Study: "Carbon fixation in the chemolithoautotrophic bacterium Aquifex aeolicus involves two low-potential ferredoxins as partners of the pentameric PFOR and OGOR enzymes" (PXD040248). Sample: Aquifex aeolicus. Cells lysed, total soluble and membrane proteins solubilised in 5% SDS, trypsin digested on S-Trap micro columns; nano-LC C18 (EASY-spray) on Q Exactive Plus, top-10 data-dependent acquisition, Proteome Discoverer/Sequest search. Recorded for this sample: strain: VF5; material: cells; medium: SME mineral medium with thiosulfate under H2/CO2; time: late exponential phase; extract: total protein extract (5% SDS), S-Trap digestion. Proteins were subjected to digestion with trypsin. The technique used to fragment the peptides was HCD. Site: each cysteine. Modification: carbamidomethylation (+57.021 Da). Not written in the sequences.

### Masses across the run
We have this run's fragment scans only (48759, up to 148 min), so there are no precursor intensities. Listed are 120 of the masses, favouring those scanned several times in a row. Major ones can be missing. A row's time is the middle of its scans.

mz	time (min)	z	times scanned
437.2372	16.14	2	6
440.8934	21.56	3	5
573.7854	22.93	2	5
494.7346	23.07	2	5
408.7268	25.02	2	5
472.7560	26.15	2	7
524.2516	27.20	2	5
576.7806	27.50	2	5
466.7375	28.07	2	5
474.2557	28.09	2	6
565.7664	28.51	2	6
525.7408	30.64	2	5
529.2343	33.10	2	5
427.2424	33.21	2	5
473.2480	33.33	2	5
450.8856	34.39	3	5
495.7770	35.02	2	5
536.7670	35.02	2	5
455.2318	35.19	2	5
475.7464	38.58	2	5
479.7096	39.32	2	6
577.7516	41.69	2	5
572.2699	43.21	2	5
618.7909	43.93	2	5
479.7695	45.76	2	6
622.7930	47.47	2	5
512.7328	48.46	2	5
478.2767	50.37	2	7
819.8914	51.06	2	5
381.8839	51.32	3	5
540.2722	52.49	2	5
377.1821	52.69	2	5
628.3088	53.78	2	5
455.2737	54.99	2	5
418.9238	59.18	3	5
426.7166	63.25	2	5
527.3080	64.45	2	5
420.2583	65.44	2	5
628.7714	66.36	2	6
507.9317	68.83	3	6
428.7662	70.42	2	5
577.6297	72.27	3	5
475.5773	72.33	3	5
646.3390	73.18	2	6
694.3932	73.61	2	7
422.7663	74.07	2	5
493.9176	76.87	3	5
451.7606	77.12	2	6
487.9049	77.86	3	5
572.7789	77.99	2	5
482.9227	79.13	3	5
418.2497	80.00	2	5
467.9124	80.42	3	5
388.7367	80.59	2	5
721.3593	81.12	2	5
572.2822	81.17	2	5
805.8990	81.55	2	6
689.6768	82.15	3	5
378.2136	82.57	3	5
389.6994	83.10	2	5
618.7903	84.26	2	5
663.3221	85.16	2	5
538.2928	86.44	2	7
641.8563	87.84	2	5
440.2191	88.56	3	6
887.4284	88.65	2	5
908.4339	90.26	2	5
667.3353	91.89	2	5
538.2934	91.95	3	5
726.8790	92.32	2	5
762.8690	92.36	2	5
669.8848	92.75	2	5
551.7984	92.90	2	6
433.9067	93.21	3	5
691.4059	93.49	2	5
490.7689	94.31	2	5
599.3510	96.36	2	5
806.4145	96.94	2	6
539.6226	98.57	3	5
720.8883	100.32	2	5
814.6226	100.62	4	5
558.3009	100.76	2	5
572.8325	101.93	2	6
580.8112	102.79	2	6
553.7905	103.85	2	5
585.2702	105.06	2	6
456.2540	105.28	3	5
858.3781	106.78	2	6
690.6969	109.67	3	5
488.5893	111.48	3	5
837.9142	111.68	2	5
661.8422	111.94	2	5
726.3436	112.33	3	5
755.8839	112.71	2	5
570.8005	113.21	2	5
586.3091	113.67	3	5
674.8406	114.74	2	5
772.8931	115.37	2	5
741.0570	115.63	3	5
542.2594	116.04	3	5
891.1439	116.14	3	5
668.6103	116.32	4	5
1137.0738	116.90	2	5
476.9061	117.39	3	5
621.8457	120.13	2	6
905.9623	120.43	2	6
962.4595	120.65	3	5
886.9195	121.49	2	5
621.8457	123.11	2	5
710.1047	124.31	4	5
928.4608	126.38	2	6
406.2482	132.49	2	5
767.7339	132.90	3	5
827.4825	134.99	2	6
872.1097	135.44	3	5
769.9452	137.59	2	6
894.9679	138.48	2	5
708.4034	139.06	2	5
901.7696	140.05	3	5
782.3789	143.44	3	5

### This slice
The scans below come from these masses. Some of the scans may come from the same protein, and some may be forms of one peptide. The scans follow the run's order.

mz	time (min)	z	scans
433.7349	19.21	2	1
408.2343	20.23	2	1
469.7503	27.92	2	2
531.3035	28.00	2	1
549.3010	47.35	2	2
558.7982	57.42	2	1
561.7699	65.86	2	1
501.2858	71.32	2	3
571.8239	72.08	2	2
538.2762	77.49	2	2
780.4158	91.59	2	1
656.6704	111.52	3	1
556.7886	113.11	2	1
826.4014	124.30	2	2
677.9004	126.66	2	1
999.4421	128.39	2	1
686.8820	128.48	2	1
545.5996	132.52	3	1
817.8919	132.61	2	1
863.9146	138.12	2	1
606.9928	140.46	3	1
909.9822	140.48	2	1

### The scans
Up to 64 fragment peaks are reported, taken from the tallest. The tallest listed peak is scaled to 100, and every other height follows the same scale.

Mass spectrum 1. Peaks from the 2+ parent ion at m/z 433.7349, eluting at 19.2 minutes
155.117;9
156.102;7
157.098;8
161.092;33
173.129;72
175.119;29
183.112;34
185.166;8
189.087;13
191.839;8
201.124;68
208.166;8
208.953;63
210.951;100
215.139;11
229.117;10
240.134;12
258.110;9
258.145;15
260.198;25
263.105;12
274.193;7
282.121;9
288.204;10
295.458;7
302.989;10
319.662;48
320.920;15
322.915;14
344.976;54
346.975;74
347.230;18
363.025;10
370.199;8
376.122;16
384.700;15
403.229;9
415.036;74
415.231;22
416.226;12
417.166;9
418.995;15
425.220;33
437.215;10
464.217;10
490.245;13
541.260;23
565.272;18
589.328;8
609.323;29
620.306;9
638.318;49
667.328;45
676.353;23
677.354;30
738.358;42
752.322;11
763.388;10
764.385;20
Matched peaks:
260.198 → y(2) +LK
347.230 → y(3) +S
609.323 → y(5) +FD
738.358 → y(6) +E
258.145 → b(2) +KE
240.134 → b(2)-H2O
425.220 → precursor-NH3²⁺
Candidate: KEFDSLK
P(correct): 90%
Protein: DNA polymerase III subunit gamma/tau (dnaX, O67707)

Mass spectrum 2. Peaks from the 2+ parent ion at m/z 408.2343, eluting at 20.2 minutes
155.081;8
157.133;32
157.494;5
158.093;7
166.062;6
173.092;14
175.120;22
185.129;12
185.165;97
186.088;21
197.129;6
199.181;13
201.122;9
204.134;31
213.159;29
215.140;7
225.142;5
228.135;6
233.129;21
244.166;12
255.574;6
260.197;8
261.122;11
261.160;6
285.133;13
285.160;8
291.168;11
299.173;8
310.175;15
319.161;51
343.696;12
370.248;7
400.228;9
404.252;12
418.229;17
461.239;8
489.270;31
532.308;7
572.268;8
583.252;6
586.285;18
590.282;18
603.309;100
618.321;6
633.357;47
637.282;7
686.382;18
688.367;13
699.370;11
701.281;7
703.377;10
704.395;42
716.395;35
Matched peaks:
204.134 → y(2) +GK
319.161 → y(3) +D
418.229 → y(4) +V
489.270 → y(5) +A
603.309 → y(6) +N
716.395 → y(7) +L
213.159 → b(2) +VL
586.285 → y(6)-NH3
699.370 → y(7)-NH3
310.175 → b(3)-NH3
185.165 → a(2)
158.093 → internal NA-CO
186.088 → internal NA
228.135 → internal LN
299.173 → internal LNA
Candidate: VLNAVDGK
P(correct): 99%
Protein: DNA polymerase III subunit gamma/tau (dnaX, O67707)

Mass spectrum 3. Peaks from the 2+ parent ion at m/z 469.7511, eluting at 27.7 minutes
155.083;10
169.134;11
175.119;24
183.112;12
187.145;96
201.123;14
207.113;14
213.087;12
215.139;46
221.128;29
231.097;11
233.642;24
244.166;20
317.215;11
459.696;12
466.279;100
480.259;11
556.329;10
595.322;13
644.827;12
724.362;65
Matched peaks:
175.119 → y(1) +R
466.279 → y(4) +PPP
233.642 → y(4)²⁺
595.322 → y(5) +E
724.362 → y(6) +E
215.139 → b(2) +TL
187.145 → a(2)
Candidate: TLEEPPPR
P(correct): 99%
Protein: DNA polymerase III subunit gamma/tau (dnaX, O67707)

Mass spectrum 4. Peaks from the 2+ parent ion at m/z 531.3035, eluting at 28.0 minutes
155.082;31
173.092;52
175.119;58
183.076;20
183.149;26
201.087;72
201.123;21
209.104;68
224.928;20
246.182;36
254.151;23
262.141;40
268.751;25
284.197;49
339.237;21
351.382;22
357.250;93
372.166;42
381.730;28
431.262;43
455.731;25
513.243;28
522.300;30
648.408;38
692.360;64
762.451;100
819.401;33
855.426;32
Matched peaks:
357.250 → y(3) +PIK
648.408 → y(5) +YK
762.451 → y(6) +N
381.730 → y(6)²⁺
431.262 → y(7)²⁺ +V
201.087 → b(2) +EA
339.237 → y(3)-H2O
183.076 → b(2)-H2O
173.092 → a(2)
522.300 → precursor-H2O²⁺
Candidate: EAVNYKPIK
P(correct): 99%
Protein: DNA polymerase III subunit gamma/tau (dnaX, O67707)

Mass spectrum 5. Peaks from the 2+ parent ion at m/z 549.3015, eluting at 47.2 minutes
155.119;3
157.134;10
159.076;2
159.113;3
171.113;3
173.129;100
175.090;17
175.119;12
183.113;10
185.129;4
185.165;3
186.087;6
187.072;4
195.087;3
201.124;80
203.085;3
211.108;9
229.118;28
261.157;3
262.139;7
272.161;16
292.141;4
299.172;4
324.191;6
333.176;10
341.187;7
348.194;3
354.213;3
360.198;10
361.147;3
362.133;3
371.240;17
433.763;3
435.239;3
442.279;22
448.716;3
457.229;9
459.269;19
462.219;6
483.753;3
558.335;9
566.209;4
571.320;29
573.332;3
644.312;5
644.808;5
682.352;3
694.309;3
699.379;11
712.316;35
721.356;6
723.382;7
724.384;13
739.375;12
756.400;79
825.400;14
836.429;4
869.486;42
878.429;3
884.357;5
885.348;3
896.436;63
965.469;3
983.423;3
Matched peaks:
175.119 → y(1) +R
371.240 → y(3) +PV
442.279 → y(4) +A
571.320 → y(5) +E
699.379 → y(6) +Q
756.400 → y(7) +G
869.486 → y(8) +I
229.118 → b(2) +EV
354.213 → y(3)-NH3
682.352 → y(6)-NH3
341.187 → y(6)-H2O²⁺
739.375 → y(7)-NH3
211.108 → b(2)-H2O
324.191 → b(3)-H2O
201.124 → a(2)
171.113 → internal IG
186.087 → internal GQ
299.172 → internal IGQ
Candidate: EVIGQEAPVR
P(correct): 99%
Protein: DNA polymerase III subunit gamma/tau (dnaX, O67707)
Probably co-isolated: TVAIYSEADK (2+, m/z 548.78): y(2) 262.139, b(3) 272.161, y(3) 333.176, y(4) 462.219, y(6) 712.316, y(7) 825.400, y(8) 896.436

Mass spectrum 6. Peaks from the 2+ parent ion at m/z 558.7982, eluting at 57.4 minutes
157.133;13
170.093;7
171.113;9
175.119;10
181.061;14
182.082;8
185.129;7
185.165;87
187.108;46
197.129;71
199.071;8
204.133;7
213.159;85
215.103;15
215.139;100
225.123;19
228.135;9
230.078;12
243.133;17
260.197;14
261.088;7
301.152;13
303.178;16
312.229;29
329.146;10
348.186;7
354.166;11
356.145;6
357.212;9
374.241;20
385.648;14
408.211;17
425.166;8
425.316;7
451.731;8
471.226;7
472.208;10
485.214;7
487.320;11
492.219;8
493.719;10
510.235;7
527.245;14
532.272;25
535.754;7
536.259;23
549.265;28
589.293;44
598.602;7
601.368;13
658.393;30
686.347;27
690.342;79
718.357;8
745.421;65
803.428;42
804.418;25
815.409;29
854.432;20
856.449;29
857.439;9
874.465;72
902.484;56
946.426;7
Matched peaks:
260.197 → y(2) +LK
374.241 → y(3) +N
487.320 → y(4) +L
601.368 → y(5) +N
658.393 → y(6) +G
745.421 → y(7) +S
874.465 → y(8) +E
243.133 → b(2) +EI
357.212 → y(3)-NH3
856.449 → y(8)-H2O
857.439 → y(8)-NH3
225.123 → b(2)-H2O
354.166 → b(3)-H2O
215.139 → a(2)
Candidate: EIESGNLNLK
P(correct): 99%
Protein: SurA N-terminal domain-containing protein (aq_1694, O67599)
Probably co-isolated: LVVITGPSGSGK (2+, m/z 557.83): y(2) 204.133, b(2) 213.159, b(3) 312.229, y(4) 348.186, y(6) 532.272, y(7) 589.293, y(8) 690.342, y(9) 803.428

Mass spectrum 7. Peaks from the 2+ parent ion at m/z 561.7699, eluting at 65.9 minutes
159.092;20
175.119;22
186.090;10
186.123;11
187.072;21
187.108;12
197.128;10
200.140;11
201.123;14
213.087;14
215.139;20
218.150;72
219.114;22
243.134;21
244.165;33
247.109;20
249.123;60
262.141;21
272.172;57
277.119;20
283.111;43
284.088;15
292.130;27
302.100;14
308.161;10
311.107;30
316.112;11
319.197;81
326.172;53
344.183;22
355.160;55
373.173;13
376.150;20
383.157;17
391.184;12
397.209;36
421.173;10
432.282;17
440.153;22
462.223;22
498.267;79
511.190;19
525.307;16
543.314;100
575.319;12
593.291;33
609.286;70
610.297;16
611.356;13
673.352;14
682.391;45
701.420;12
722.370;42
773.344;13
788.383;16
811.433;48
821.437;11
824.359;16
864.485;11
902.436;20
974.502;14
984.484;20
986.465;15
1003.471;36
Matched peaks:
262.141 → y(2) +DK
391.184 → y(3) +E
462.223 → y(4) +A
609.286 → y(5) +F
722.370 → y(6) +I
821.437 → y(7) +V
187.072 → b(2) +EG
302.100 → b(3) +D
373.173 → y(3)-H2O
284.088 → b(3)-H2O
383.157 → b(4)-H2O
Candidate: EGDVIFAEDK
P(correct): 99%
Protein: SurA N-terminal domain-containing protein (aq_1694, O67599)

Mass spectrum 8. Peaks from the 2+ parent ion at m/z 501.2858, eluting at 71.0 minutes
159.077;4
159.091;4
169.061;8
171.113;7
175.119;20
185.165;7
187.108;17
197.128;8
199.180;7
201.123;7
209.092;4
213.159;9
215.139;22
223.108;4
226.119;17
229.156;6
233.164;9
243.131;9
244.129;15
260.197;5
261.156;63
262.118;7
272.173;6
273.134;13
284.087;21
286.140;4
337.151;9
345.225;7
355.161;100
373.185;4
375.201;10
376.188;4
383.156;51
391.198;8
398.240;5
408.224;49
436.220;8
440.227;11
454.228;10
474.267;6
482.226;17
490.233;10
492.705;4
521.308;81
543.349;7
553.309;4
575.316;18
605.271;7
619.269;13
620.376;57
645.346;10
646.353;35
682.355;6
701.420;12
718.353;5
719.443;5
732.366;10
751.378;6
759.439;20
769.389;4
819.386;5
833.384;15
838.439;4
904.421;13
Matched peaks:
175.119 → y(1) +R
345.225 → y(3) +GL
474.267 → y(4) +E
575.316 → y(5) +T
646.353 → y(6) +A
759.439 → y(7) +I
243.131 → b(2) +EL
215.139 → a(2)
Candidate: ELIATEGLR
P(correct): 90%
Protein: SurA N-terminal domain-containing protein (aq_1694, O67599)
Probably co-isolated: VADIDWER (2+, m/z 502.25): b(2) 171.113, b(3) 286.140, y(4) 605.271, y(5) 718.353, y(6) 833.384, y(7) 904.421

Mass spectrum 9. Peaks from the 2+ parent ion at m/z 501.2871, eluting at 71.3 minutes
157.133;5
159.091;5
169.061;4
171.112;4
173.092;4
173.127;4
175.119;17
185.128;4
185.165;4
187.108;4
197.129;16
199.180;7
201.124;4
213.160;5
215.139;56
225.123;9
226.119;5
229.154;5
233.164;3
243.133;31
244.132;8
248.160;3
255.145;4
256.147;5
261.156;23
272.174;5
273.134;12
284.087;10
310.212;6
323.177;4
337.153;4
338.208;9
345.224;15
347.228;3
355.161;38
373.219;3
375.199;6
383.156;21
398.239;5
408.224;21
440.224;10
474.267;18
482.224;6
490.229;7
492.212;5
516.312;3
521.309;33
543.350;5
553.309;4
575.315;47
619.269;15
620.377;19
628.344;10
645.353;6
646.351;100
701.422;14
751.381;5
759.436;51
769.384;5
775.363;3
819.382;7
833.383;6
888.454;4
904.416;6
Same precursor as scan 8 and at about the same time. Recurring here: scan 8's b(2), y(1), y(3), y(4), y(5), y(6) and y(7).
Matched peaks:
175.119 → y(1) +R
345.224 → y(3) +GL
474.267 → y(4) +E
575.315 → y(5) +T
646.351 → y(6) +A
759.436 → y(7) +I
243.133 → b(2) +EL
628.344 → y(6)-H2O
225.123 → b(2)-H2O
338.208 → b(3)-H2O
215.139 → a(2)
157.133 → internal IA-CO
171.112 → internal GL
173.092 → internal AT
185.128 → internal IA
Candidate: ELIATEGLR
P(correct): 99%
Protein: SurA N-terminal domain-containing protein (aq_1694, O67599)

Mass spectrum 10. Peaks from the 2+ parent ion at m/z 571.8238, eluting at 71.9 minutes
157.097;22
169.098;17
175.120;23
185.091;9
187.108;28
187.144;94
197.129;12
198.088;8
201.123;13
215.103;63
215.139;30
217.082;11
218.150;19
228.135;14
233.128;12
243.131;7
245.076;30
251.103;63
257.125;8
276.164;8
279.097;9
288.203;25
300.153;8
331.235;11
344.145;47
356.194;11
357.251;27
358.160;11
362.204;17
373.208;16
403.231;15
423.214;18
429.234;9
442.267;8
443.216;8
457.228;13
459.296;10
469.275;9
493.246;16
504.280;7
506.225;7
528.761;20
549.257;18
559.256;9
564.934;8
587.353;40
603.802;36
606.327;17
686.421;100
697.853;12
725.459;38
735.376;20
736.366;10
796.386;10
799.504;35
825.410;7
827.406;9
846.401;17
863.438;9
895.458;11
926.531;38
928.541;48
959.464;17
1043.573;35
Matched peaks:
218.150 → y(2) +AK
331.235 → y(3) +I
459.296 → y(4) +Q
587.353 → y(5) +Q
686.421 → y(6) +V
799.504 → y(7) +I
928.541 → y(8) +E
1043.573 → y(9) +D
215.103 → b(2) +VD
344.145 → b(3) +E
457.228 → b(4) +I
201.123 → y(2)-NH3
442.267 → y(4)-NH3
187.108 → a(2)
429.234 → a(4)
356.194 → internal VQQ
358.160 → internal DEI
469.275 → internal IVQQ
Candidate: VDEIVQQIAK
P(correct): 99%
Protein: SurA N-terminal domain-containing protein (aq_1694, O67599)

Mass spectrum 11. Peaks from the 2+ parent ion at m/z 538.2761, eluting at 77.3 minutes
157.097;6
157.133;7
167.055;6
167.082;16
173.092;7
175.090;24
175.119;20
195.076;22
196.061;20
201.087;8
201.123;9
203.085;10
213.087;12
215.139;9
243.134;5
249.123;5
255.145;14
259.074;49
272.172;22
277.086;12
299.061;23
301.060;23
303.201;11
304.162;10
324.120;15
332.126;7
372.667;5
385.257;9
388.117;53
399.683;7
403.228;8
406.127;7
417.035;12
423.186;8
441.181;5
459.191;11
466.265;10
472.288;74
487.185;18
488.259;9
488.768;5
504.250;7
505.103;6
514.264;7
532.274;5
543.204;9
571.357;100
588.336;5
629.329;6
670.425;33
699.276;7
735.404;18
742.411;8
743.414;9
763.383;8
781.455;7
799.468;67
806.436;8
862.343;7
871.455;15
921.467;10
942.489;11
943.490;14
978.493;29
Matched peaks:
303.201 → y(3) +GVK
466.265 → y(4) +Y
629.329 → y(5) +Y
742.411 → y(6) +L
871.455 → y(7) +E
942.489 → y(8) +A
203.085 → b(2) +MA
332.126 → b(3) +E
175.090 → a(2)
743.414 → y(6) iso1
943.490 → y(8) iso1
Candidate: MAELYYGVK selected as M+2
P(correct): 90%
Protein: SurA N-terminal domain-containing protein (aq_1694, O67599)

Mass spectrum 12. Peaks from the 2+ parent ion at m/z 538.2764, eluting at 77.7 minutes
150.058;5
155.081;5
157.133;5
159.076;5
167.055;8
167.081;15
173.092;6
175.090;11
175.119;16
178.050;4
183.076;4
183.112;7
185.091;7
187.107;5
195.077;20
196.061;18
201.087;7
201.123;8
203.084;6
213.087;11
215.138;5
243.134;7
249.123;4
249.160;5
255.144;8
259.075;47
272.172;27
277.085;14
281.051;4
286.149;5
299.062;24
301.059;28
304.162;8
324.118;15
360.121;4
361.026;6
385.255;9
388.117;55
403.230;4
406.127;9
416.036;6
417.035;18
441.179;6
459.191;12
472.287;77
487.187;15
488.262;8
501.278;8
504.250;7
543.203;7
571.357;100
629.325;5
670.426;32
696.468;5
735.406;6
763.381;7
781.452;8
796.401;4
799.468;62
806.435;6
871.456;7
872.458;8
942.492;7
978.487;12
Matched peaks:
629.325 → y(5)
871.456 → y(7) +EL
942.492 → y(8) +A
203.084 → b(2) +MA
175.090 → a(2)
872.458 → y(7) iso1
Candidate: MAELYYGVK selected as M+2
P(correct): 35%
Protein: SurA N-terminal domain-containing protein (aq_1694, O67599), if the peptide is right

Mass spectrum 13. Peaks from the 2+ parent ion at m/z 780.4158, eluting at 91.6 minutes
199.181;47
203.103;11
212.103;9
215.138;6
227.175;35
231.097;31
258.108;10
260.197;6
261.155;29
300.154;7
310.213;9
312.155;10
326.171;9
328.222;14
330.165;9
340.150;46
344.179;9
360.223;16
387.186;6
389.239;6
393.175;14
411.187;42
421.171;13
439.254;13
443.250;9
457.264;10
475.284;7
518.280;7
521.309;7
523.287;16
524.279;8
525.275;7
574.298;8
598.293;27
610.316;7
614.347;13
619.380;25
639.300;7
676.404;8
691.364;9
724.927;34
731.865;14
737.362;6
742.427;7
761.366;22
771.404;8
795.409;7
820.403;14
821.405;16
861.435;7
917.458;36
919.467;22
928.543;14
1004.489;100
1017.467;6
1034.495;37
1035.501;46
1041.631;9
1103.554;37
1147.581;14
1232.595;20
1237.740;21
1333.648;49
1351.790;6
Matched peaks:
260.197 → y(2) +LK
389.239 → y(3) +E
518.280 → y(4) +E
761.366 → y(6) +NE
917.458 → y(8) +GV
1004.489 → y(9) +S
1103.554 → y(10) +V
1232.595 → y(11) +E
1333.648 → y(12) +T
227.175 → b(2) +IL
328.222 → b(3) +T
457.264 → b(4) +E
310.213 → b(3)-H2O
439.254 → b(4)-H2O
199.181 → a(2)
771.404 → precursor-H2O²⁺
312.155 → internal TEV-H2O
326.171 → internal LTE-H2O
330.165 → internal TEV
344.179 → internal LTE
443.250 → internal LTEV
Candidate: ILTEVSGVNEEELK
P(correct): 90%
Protein: SurA N-terminal domain-containing protein (aq_1694, O67599)

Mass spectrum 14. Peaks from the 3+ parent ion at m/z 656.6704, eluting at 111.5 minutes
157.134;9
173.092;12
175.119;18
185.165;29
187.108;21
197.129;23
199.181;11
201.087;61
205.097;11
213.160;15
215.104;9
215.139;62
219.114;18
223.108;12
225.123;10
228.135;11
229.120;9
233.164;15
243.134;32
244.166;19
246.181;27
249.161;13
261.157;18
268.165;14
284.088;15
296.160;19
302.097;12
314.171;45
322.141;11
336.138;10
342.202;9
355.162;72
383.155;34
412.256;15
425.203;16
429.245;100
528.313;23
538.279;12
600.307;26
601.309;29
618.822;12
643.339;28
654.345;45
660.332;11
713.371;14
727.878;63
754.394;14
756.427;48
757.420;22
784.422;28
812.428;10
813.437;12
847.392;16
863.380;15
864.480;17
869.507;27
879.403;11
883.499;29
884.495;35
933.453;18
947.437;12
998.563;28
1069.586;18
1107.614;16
Matched peaks:
246.181 → y(2) +VK
864.480 → y(7)
618.822 → y(10)²⁺ +EDK
654.345 → y(11)²⁺ +A
727.878 → y(12)²⁺ +F
784.422 → y(13)²⁺ +I
302.097 → b(3) +EGD
284.088 → b(3)-H2O
383.155 → b(4)-H2O
Candidate: EGDVIFAEDKDQIYVVK
P(correct): 99%
Protein: SurA N-terminal domain-containing protein (aq_1694, O67599)

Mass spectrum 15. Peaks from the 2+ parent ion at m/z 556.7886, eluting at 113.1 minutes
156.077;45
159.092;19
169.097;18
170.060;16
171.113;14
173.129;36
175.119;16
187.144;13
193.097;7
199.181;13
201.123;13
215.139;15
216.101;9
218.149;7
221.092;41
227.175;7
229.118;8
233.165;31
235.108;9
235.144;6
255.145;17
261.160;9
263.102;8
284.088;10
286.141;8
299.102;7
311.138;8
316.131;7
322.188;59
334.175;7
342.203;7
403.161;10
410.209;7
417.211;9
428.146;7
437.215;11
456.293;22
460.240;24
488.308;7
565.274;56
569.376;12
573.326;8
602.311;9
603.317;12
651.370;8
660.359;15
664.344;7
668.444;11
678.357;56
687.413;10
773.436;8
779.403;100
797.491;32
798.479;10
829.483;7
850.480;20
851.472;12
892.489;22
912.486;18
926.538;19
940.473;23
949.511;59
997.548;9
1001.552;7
Matched peaks:
175.119 → y(1) +R
322.188 → y(2) +F
437.215 → y(3) +D
565.274 → y(4) +Q
678.357 → y(5) +L
779.403 → y(6) +T
892.489 → y(7) +L
949.511 → y(8) +G
221.092 → b(2) +YG
334.175 → b(3) +L
417.211 → b(4)-H2O
193.097 → a(2)
171.113 → internal GL
187.144 → internal LT-CO
215.139 → internal LT
235.108 → internal DF-CO
263.102 → internal DF
Candidate: YGLTLQDFR
P(correct): 99%
Protein: SurA N-terminal domain-containing protein (aq_1694, O67599)
Probably co-isolated: WEEVIPALR (2+, m/z 556.81): b(2) 316.131, y(4) 456.293, y(5) 569.376, y(6) 668.444, y(7) 797.491

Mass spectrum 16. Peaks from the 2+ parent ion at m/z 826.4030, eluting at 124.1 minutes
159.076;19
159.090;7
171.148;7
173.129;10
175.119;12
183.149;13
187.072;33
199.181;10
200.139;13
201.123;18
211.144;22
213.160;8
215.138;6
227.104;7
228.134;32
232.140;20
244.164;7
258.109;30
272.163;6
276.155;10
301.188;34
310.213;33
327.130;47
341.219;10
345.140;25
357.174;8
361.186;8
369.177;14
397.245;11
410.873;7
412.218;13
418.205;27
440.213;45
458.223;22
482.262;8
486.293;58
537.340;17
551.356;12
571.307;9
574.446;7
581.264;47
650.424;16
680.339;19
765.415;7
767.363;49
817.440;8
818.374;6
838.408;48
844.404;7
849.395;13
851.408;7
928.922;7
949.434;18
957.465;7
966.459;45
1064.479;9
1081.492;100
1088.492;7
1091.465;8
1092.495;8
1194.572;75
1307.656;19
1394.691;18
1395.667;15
Matched peaks:
175.119 → y(1) +R
232.140 → y(2) +G
361.186 → y(3) +E
418.205 → y(4) +G
581.264 → y(5) +Y
680.339 → y(6) +V
767.363 → y(7) +S
838.408 → y(8) +A
966.459 → y(9) +Q
1081.492 → y(10) +D
1194.572 → y(11) +L
1307.656 → y(12) +L
1394.691 → y(13) +S
187.072 → b(2) +DA
258.109 → b(3) +A
345.140 → b(4) +S
458.223 → b(5) +L
571.307 → b(6) +L
949.434 → y(9)-NH3
1064.479 → y(10)-NH3
327.130 → b(4)-H2O
440.213 → b(5)-H2O
159.076 → a(2)
173.129 → internal SL-CO
201.123 → internal SL
357.174 → internal LDQ
Candidate: DAASLLDQASVYGEGR
P(correct): 99%
Protein: DNA polymerase III subunit gamma/tau (dnaX, O67707)

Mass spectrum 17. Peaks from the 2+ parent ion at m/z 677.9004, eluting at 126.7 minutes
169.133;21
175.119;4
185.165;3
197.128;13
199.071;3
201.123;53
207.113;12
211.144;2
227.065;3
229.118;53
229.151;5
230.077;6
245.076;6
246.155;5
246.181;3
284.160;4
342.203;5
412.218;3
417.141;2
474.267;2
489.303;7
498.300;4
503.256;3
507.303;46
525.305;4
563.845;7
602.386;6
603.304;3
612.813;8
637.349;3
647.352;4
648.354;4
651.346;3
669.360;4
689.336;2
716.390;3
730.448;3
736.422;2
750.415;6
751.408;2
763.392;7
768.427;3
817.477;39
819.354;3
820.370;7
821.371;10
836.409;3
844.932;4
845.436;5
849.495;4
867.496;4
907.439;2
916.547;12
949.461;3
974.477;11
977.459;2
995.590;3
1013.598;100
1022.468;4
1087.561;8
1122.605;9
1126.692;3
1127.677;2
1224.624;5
Matched peaks:
246.181 → y(2) +VK
489.303 → y(5) +GSV
602.386 → y(6) +L
730.448 → y(7) +Q
817.477 → y(8) +S
916.547 → y(9) +V
1013.598 → y(10) +P
507.303 → y(10)²⁺
1126.692 → y(11) +I
563.845 → y(11)²⁺
229.118 → b(2) +DI
342.203 → b(3) +I
995.590 → y(10)-H2O
498.300 → y(10)-H2O²⁺
201.123 → a(2)
169.133 → internal PV-CO
197.128 → internal PV
211.144 → internal IP
284.160 → internal PVS
412.218 → internal PVSQ
525.305 → internal PVSQL
Candidate: DIIPVSQLGSVVK
P(correct): 99%
Protein: DNA polymerase III subunit gamma/tau (dnaX, O67707)

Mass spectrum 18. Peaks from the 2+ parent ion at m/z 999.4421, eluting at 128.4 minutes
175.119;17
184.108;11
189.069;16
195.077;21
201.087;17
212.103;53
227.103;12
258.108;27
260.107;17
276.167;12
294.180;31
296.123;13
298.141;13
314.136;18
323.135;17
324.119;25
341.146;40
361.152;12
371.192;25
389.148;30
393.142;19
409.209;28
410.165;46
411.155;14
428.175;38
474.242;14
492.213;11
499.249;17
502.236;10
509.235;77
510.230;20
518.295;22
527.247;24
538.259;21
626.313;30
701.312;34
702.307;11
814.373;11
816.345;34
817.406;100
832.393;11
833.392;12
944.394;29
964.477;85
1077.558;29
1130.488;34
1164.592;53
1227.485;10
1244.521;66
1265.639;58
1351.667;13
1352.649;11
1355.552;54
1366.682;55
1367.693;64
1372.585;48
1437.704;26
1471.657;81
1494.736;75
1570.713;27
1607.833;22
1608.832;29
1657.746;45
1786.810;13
Matched peaks:
294.180 → y(2) +FK
409.209 → y(3) +D
538.259 → y(4) +E
701.312 → y(5) +Y
816.345 → y(6) +D
944.394 → y(7) +Q
1130.488 → y(8) +W
1244.521 → y(9) +N
1372.585 → y(10) +Q
1471.657 → y(11) +V
1570.713 → y(12) +V
1657.746 → y(13) +S
1786.810 → y(14) +E
212.103 → b(2) +NP
341.146 → b(3) +E
428.175 → b(4) +S
527.247 → b(5) +V
626.313 → b(6) +V
1227.485 → y(9)-NH3
1355.552 → y(10)-NH3
195.077 → b(2)-NH3
323.135 → b(3)-H2O
324.119 → b(3)-NH3
410.165 → b(4)-H2O
411.155 → b(4)-NH3
509.235 → b(5)-H2O
510.230 → b(5)-NH3
184.108 → a(2)
499.249 → a(5)
227.103 → internal PE
296.123 → internal PES-H2O
314.136 → internal PES
Candidate: NPESVVQNWQDYEDFK
P(correct): 90%
Protein: DNA polymerase III subunit gamma/tau (dnaX, O67707)

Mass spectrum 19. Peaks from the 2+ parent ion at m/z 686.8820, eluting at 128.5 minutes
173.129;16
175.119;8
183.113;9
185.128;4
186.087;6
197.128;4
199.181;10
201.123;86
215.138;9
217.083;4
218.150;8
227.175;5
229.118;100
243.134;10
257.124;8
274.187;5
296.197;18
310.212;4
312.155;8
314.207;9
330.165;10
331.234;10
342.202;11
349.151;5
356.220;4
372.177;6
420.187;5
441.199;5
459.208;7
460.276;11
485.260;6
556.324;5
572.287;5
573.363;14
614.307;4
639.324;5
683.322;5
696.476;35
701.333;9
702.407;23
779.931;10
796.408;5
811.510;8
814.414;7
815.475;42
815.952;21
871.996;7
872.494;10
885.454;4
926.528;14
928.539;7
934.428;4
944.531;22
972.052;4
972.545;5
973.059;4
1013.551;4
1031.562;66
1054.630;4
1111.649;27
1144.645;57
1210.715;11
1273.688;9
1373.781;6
Matched peaks:
218.150 → y(2) +AK
331.234 → y(3) +L
460.276 → y(4) +E
573.363 → y(5) +L
702.407 → y(6) +E
944.531 → y(8) +EI
1031.562 → y(9) +S
1144.645 → y(10) +L
1273.688 → y(11) +E
229.118 → b(2) +VE
342.202 → b(3) +L
1013.551 → y(9)-H2O
201.123 → a(2)
314.207 → a(3)
185.128 → internal LA
215.138 → internal EL-CO
217.083 → internal SE
243.134 → internal EL
312.155 → internal ELS-H2O
330.165 → internal ELS
356.220 → internal IEL
372.177 → internal EIE
459.208 → internal ELSE
485.260 → internal EIEL
Candidate: VELSEIELELAK
P(correct): 99%
Protein: SurA N-terminal domain-containing protein (aq_1694, O67599)
Probably co-isolated: LSLIAGQYVGKDDPVLIVR (3+, m/z 686.07): y(1) 175.119, y(2) 274.187, y(6) 696.476, y(8) 926.528, y(9) 1054.630, y(10) 1111.649, y(11) 1210.715, y(12) 1373.781

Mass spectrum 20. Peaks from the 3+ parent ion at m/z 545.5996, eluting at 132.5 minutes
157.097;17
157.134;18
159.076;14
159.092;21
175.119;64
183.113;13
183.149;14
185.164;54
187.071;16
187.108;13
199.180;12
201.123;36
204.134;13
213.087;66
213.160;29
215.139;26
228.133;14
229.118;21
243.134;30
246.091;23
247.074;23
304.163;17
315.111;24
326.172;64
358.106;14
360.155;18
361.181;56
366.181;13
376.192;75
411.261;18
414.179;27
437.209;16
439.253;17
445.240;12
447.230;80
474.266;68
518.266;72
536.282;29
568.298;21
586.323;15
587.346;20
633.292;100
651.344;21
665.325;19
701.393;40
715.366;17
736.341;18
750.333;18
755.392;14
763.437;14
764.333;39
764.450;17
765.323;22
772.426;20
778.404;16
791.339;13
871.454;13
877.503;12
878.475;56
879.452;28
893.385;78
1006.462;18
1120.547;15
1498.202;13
Matched peaks:
175.119 → y(1) +R
376.192 → y(3) +SN
447.230 → y(4) +A
518.266 → y(5) +A
633.292 → y(6) +D
764.333 → y(7) +M
893.385 → y(8) +E
1006.462 → y(9) +I
157.097 → b(2) +GV
304.163 → b(3) +F
871.454 → b(8)
326.172 → internal PDL
360.155 → internal FPD
439.253 → internal PDLI
568.298 → internal PDLIE
Candidate: GVFPDLIEMDAASNR
P(correct): 99%
Protein: DNA polymerase III subunit gamma/tau (dnaX, O67707)
Probably co-isolated: IASYGEELANLIGER (3+, m/z 545.62): y(3) 361.181, y(4) 474.266, y(5) 587.346, y(6) 701.393, b(7) 750.333, y(7) 772.426

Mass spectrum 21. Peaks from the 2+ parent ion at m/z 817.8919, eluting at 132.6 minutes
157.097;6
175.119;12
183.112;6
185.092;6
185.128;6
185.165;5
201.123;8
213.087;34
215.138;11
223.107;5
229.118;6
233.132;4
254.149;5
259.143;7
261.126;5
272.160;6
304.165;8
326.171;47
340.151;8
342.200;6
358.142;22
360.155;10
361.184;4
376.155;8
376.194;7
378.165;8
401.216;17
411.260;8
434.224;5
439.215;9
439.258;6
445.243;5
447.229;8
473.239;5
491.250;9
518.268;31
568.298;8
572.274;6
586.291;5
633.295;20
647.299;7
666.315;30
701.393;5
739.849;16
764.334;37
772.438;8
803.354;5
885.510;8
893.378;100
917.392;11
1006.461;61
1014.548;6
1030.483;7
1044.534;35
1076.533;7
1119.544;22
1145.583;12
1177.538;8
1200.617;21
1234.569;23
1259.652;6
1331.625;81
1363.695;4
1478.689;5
Same neutral mass as scan 20, in a different charge state and at about the same time. Shared peaks include that scan's y(1), y(3), y(4), y(5), y(6), y(7), y(8) and y(9).
Matched peaks:
175.119 → y(1) +R
376.194 → y(3) +SN
447.229 → y(4) +A
518.268 → y(5) +A
633.295 → y(6) +D
764.334 → y(7) +M
893.378 → y(8) +E
1006.461 → y(9) +I
1119.544 → y(10) +L
1234.569 → y(11) +D
1331.625 → y(12) +P
666.315 → y(12)²⁺
1478.689 → y(13) +F
739.849 → y(13)²⁺
157.097 → b(2) +GV
304.165 → b(3) +F
401.216 → b(4) +P
185.092 → internal PD-CO
201.123 → internal DL-CO
213.087 → internal PD
229.118 → internal DL
326.171 → internal PDL
342.200 → internal DLI
360.155 → internal FPD
473.239 → internal FPDL
568.298 → internal PDLIE
Candidate: GVFPDLIEMDAASNR
P(correct): 99%
Protein: DNA polymerase III subunit gamma/tau (dnaX, O67707)

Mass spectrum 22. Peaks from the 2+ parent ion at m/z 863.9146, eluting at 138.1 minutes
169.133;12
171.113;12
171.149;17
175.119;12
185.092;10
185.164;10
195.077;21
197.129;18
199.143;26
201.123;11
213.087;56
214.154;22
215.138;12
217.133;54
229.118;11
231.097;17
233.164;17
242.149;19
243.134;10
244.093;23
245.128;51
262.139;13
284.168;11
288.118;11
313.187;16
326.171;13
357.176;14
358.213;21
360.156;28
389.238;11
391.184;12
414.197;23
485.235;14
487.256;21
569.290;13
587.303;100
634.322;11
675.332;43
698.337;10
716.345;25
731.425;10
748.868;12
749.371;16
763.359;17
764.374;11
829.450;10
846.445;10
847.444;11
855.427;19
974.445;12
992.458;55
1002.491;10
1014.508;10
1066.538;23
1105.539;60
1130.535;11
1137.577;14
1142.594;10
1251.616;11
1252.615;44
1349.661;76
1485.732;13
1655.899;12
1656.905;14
Matched peaks:
262.139 → y(2) +DK
391.184 → y(3) +E
587.303 → y(5) +PV
716.345 → y(6) +E
992.458 → y(8) +EF
1105.539 → y(9) +L
1252.615 → y(10) +F
1349.661 → y(11) +P
675.332 → y(11)²⁺
748.868 → y(12)²⁺ +F
231.097 → b(2) +ET
569.290 → y(5)-H2O
698.337 → y(6)-H2O
974.445 → y(8)-H2O
213.087 → b(2)-H2O
360.156 → b(3)-H2O
169.133 → internal PV-CO
197.129 → internal PV
201.123 → internal VE-CO
215.138 → internal LE-CO
217.133 → internal FP-CO
229.118 → internal VE
243.134 → internal LE
245.128 → internal FP
326.171 → internal EPV
358.213 → internal PFL
487.256 → internal PFLE
634.322 → internal PFLEF
749.371 → y(12)²⁺ iso1
Candidate: ETFPFLEFEPVEDK
P(correct): 99%
Protein: DNA polymerase III subunit gamma/tau (dnaX, O67707)
Probably co-isolated: QIAYNAGYDGSVVLEK (2+, m/z 863.93): b(2) 242.149, b(3) 313.187, y(3) 389.238, y(7) 731.425, y(10) 1066.538, y(11) 1137.577, y(12) 1251.616

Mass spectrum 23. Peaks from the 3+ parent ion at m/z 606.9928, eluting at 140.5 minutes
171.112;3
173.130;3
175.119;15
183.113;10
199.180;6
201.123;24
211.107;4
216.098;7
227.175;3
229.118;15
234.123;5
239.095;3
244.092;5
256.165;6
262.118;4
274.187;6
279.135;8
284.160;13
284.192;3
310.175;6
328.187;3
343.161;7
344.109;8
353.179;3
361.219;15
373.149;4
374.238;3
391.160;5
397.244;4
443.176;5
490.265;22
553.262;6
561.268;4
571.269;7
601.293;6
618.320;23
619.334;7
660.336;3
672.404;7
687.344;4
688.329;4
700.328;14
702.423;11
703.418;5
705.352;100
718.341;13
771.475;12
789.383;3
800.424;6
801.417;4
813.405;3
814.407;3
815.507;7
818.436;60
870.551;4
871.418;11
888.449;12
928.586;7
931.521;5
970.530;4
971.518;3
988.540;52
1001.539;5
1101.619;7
Matched peaks:
175.119 → y(1) +R
274.187 → y(2) +V
361.219 → y(3) +S
490.265 → y(4) +E
618.320 → y(5) +Q
705.352 → y(6) +S
353.179 → y(6)²⁺
818.436 → y(7) +L
931.521 → y(8) +I
988.540 → y(9) +G
1101.619 → y(10) +L
229.118 → b(2) +EV
328.187 → b(3) +V
571.269 → b(5) +EN
718.341 → b(6) +F
888.449 → b(8) +LG
1001.539 → b(9) +I
601.293 → y(5)-NH3
687.344 → y(6)-H2O
688.329 → y(6)-NH3
800.424 → y(7)-H2O
801.417 → y(7)-NH3
970.530 → y(9)-H2O
971.518 → y(9)-NH3
211.107 → b(2)-H2O
310.175 → b(3)-H2O
553.262 → b(5)-H2O
700.328 → b(6)-H2O
813.405 → b(7)-H2O
871.418 → b(8)-NH3
201.123 → a(2)
171.112 → internal LG
199.180 → internal IL-CO
216.098 → internal SQ
227.175 → internal IL
234.123 → internal NF-CO
244.092 → internal EN
262.118 → internal NF
343.161 → internal VEN
373.149 → internal ENF-H2O
391.160 → internal ENF
814.407 → b(7)-H2O iso1
Candidate: EVVENFLGILSQESVR
P(correct): 99%
Protein: DNA polymerase III subunit gamma/tau (dnaX, O67707)

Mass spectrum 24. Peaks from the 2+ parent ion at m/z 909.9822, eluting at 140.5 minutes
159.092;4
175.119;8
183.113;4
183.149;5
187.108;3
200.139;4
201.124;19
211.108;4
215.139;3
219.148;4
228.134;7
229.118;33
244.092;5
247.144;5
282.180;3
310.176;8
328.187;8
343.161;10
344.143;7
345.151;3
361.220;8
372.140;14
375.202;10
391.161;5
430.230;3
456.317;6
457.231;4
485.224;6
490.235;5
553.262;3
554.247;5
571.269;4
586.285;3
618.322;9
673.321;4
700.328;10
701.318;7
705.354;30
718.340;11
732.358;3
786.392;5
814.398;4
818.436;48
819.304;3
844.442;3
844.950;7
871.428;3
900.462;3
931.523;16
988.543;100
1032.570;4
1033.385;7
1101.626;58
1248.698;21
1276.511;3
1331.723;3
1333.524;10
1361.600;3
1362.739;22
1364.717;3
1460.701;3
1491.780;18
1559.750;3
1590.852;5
Same neutral mass as scan 23, in a different charge state and at about the same time. Shared peaks include that scan's y(1), y(3), y(5), y(6), y(7), y(8), y(9) and y(10).
Matched peaks:
175.119 → y(1) +R
361.220 → y(3) +SV
618.322 → y(5) +QE
705.354 → y(6) +S
818.436 → y(7) +L
931.523 → y(8) +I
988.543 → y(9) +G
1101.626 → y(10) +L
1248.698 → y(11) +F
1362.739 → y(12) +N
1491.780 → y(13) +E
1590.852 → y(14) +V
229.118 → b(2) +EV
328.187 → b(3) +V
457.231 → b(4) +E
571.269 → b(5) +N
718.340 → b(6) +F
211.108 → b(2)-H2O
310.176 → b(3)-H2O
553.262 → b(5)-H2O
554.247 → b(5)-NH3
700.328 → b(6)-H2O
701.318 → b(6)-NH3
814.398 → b(7)-NH3
871.428 → b(8)-NH3
201.124 → a(2)
187.108 → internal SV
244.092 → internal EN
343.161 → internal VEN
375.202 → internal NFL
391.161 → internal ENF
Candidate: EVVENFLGILSQESVR
P(correct): 99%
Protein: DNA polymerase III subunit gamma/tau (dnaX, O67707)

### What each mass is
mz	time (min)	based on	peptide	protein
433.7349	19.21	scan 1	KEFDSLK	dnaX
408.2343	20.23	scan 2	VLNAVDGK	dnaX
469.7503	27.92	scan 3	TLEEPPPR	dnaX
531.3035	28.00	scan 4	EAVNYKPIK	dnaX
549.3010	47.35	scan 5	EVIGQEAPVR	dnaX
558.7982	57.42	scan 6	EIESGNLNLK	SurA N-terminal domain-containing protein (O67599)
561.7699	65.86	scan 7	EGDVIFAEDK	SurA N-terminal domain-containing protein (O67599)
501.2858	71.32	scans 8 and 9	ELIATEGLR	SurA N-terminal domain-containing protein (O67599)
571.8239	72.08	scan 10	VDEIVQQIAK	SurA N-terminal domain-containing protein (O67599)
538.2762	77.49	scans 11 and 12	MAELYYGVK selected as M+2	SurA N-terminal domain-containing protein (O67599)
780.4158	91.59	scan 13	ILTEVSGVNEEELK	SurA N-terminal domain-containing protein (O67599)
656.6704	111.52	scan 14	EGDVIFAEDKDQIYVVK	SurA N-terminal domain-containing protein (O67599)
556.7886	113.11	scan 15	YGLTLQDFR	SurA N-terminal domain-containing protein (O67599)
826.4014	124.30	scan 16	DAASLLDQASVYGEGR	dnaX
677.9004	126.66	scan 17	DIIPVSQLGSVVK	dnaX
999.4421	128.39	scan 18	NPESVVQNWQDYEDFK	dnaX
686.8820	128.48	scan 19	VELSEIELELAK	SurA N-terminal domain-containing protein (O67599)
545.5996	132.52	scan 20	GVFPDLIEMDAASNR	dnaX
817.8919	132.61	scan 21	GVFPDLIEMDAASNR	dnaX
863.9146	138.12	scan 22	ETFPFLEFEPVEDK	dnaX
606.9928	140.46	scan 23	EVVENFLGILSQESVR	dnaX
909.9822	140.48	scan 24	EVVENFLGILSQESVR	dnaX

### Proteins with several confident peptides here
- Scans 1, 2, 3, 4, 5, 16, 17, 18, 20, 21, 22, 23 and 24: 11 peptides of DNA polymerase III subunit gamma/tau (dnaX, O67707). These scans cover residues 17-26, 85-99, 109-117, 142-149, 216-231, 235-250, 300-315, 357-369, 402-409 and 441-461 of its 473 residues.
- Scans 6, 7, 8, 9, 10, 11, 13, 14, 15 and 19: 9 peptides of SurA N-terminal domain-containing protein (aq_1694, O67599). These scans cover residues 1-9, 40-49, 65-73, 79-87, 94-105, 133-142, 175-191 and 195-208 of its 237 residues. Scan 12 may belong here too.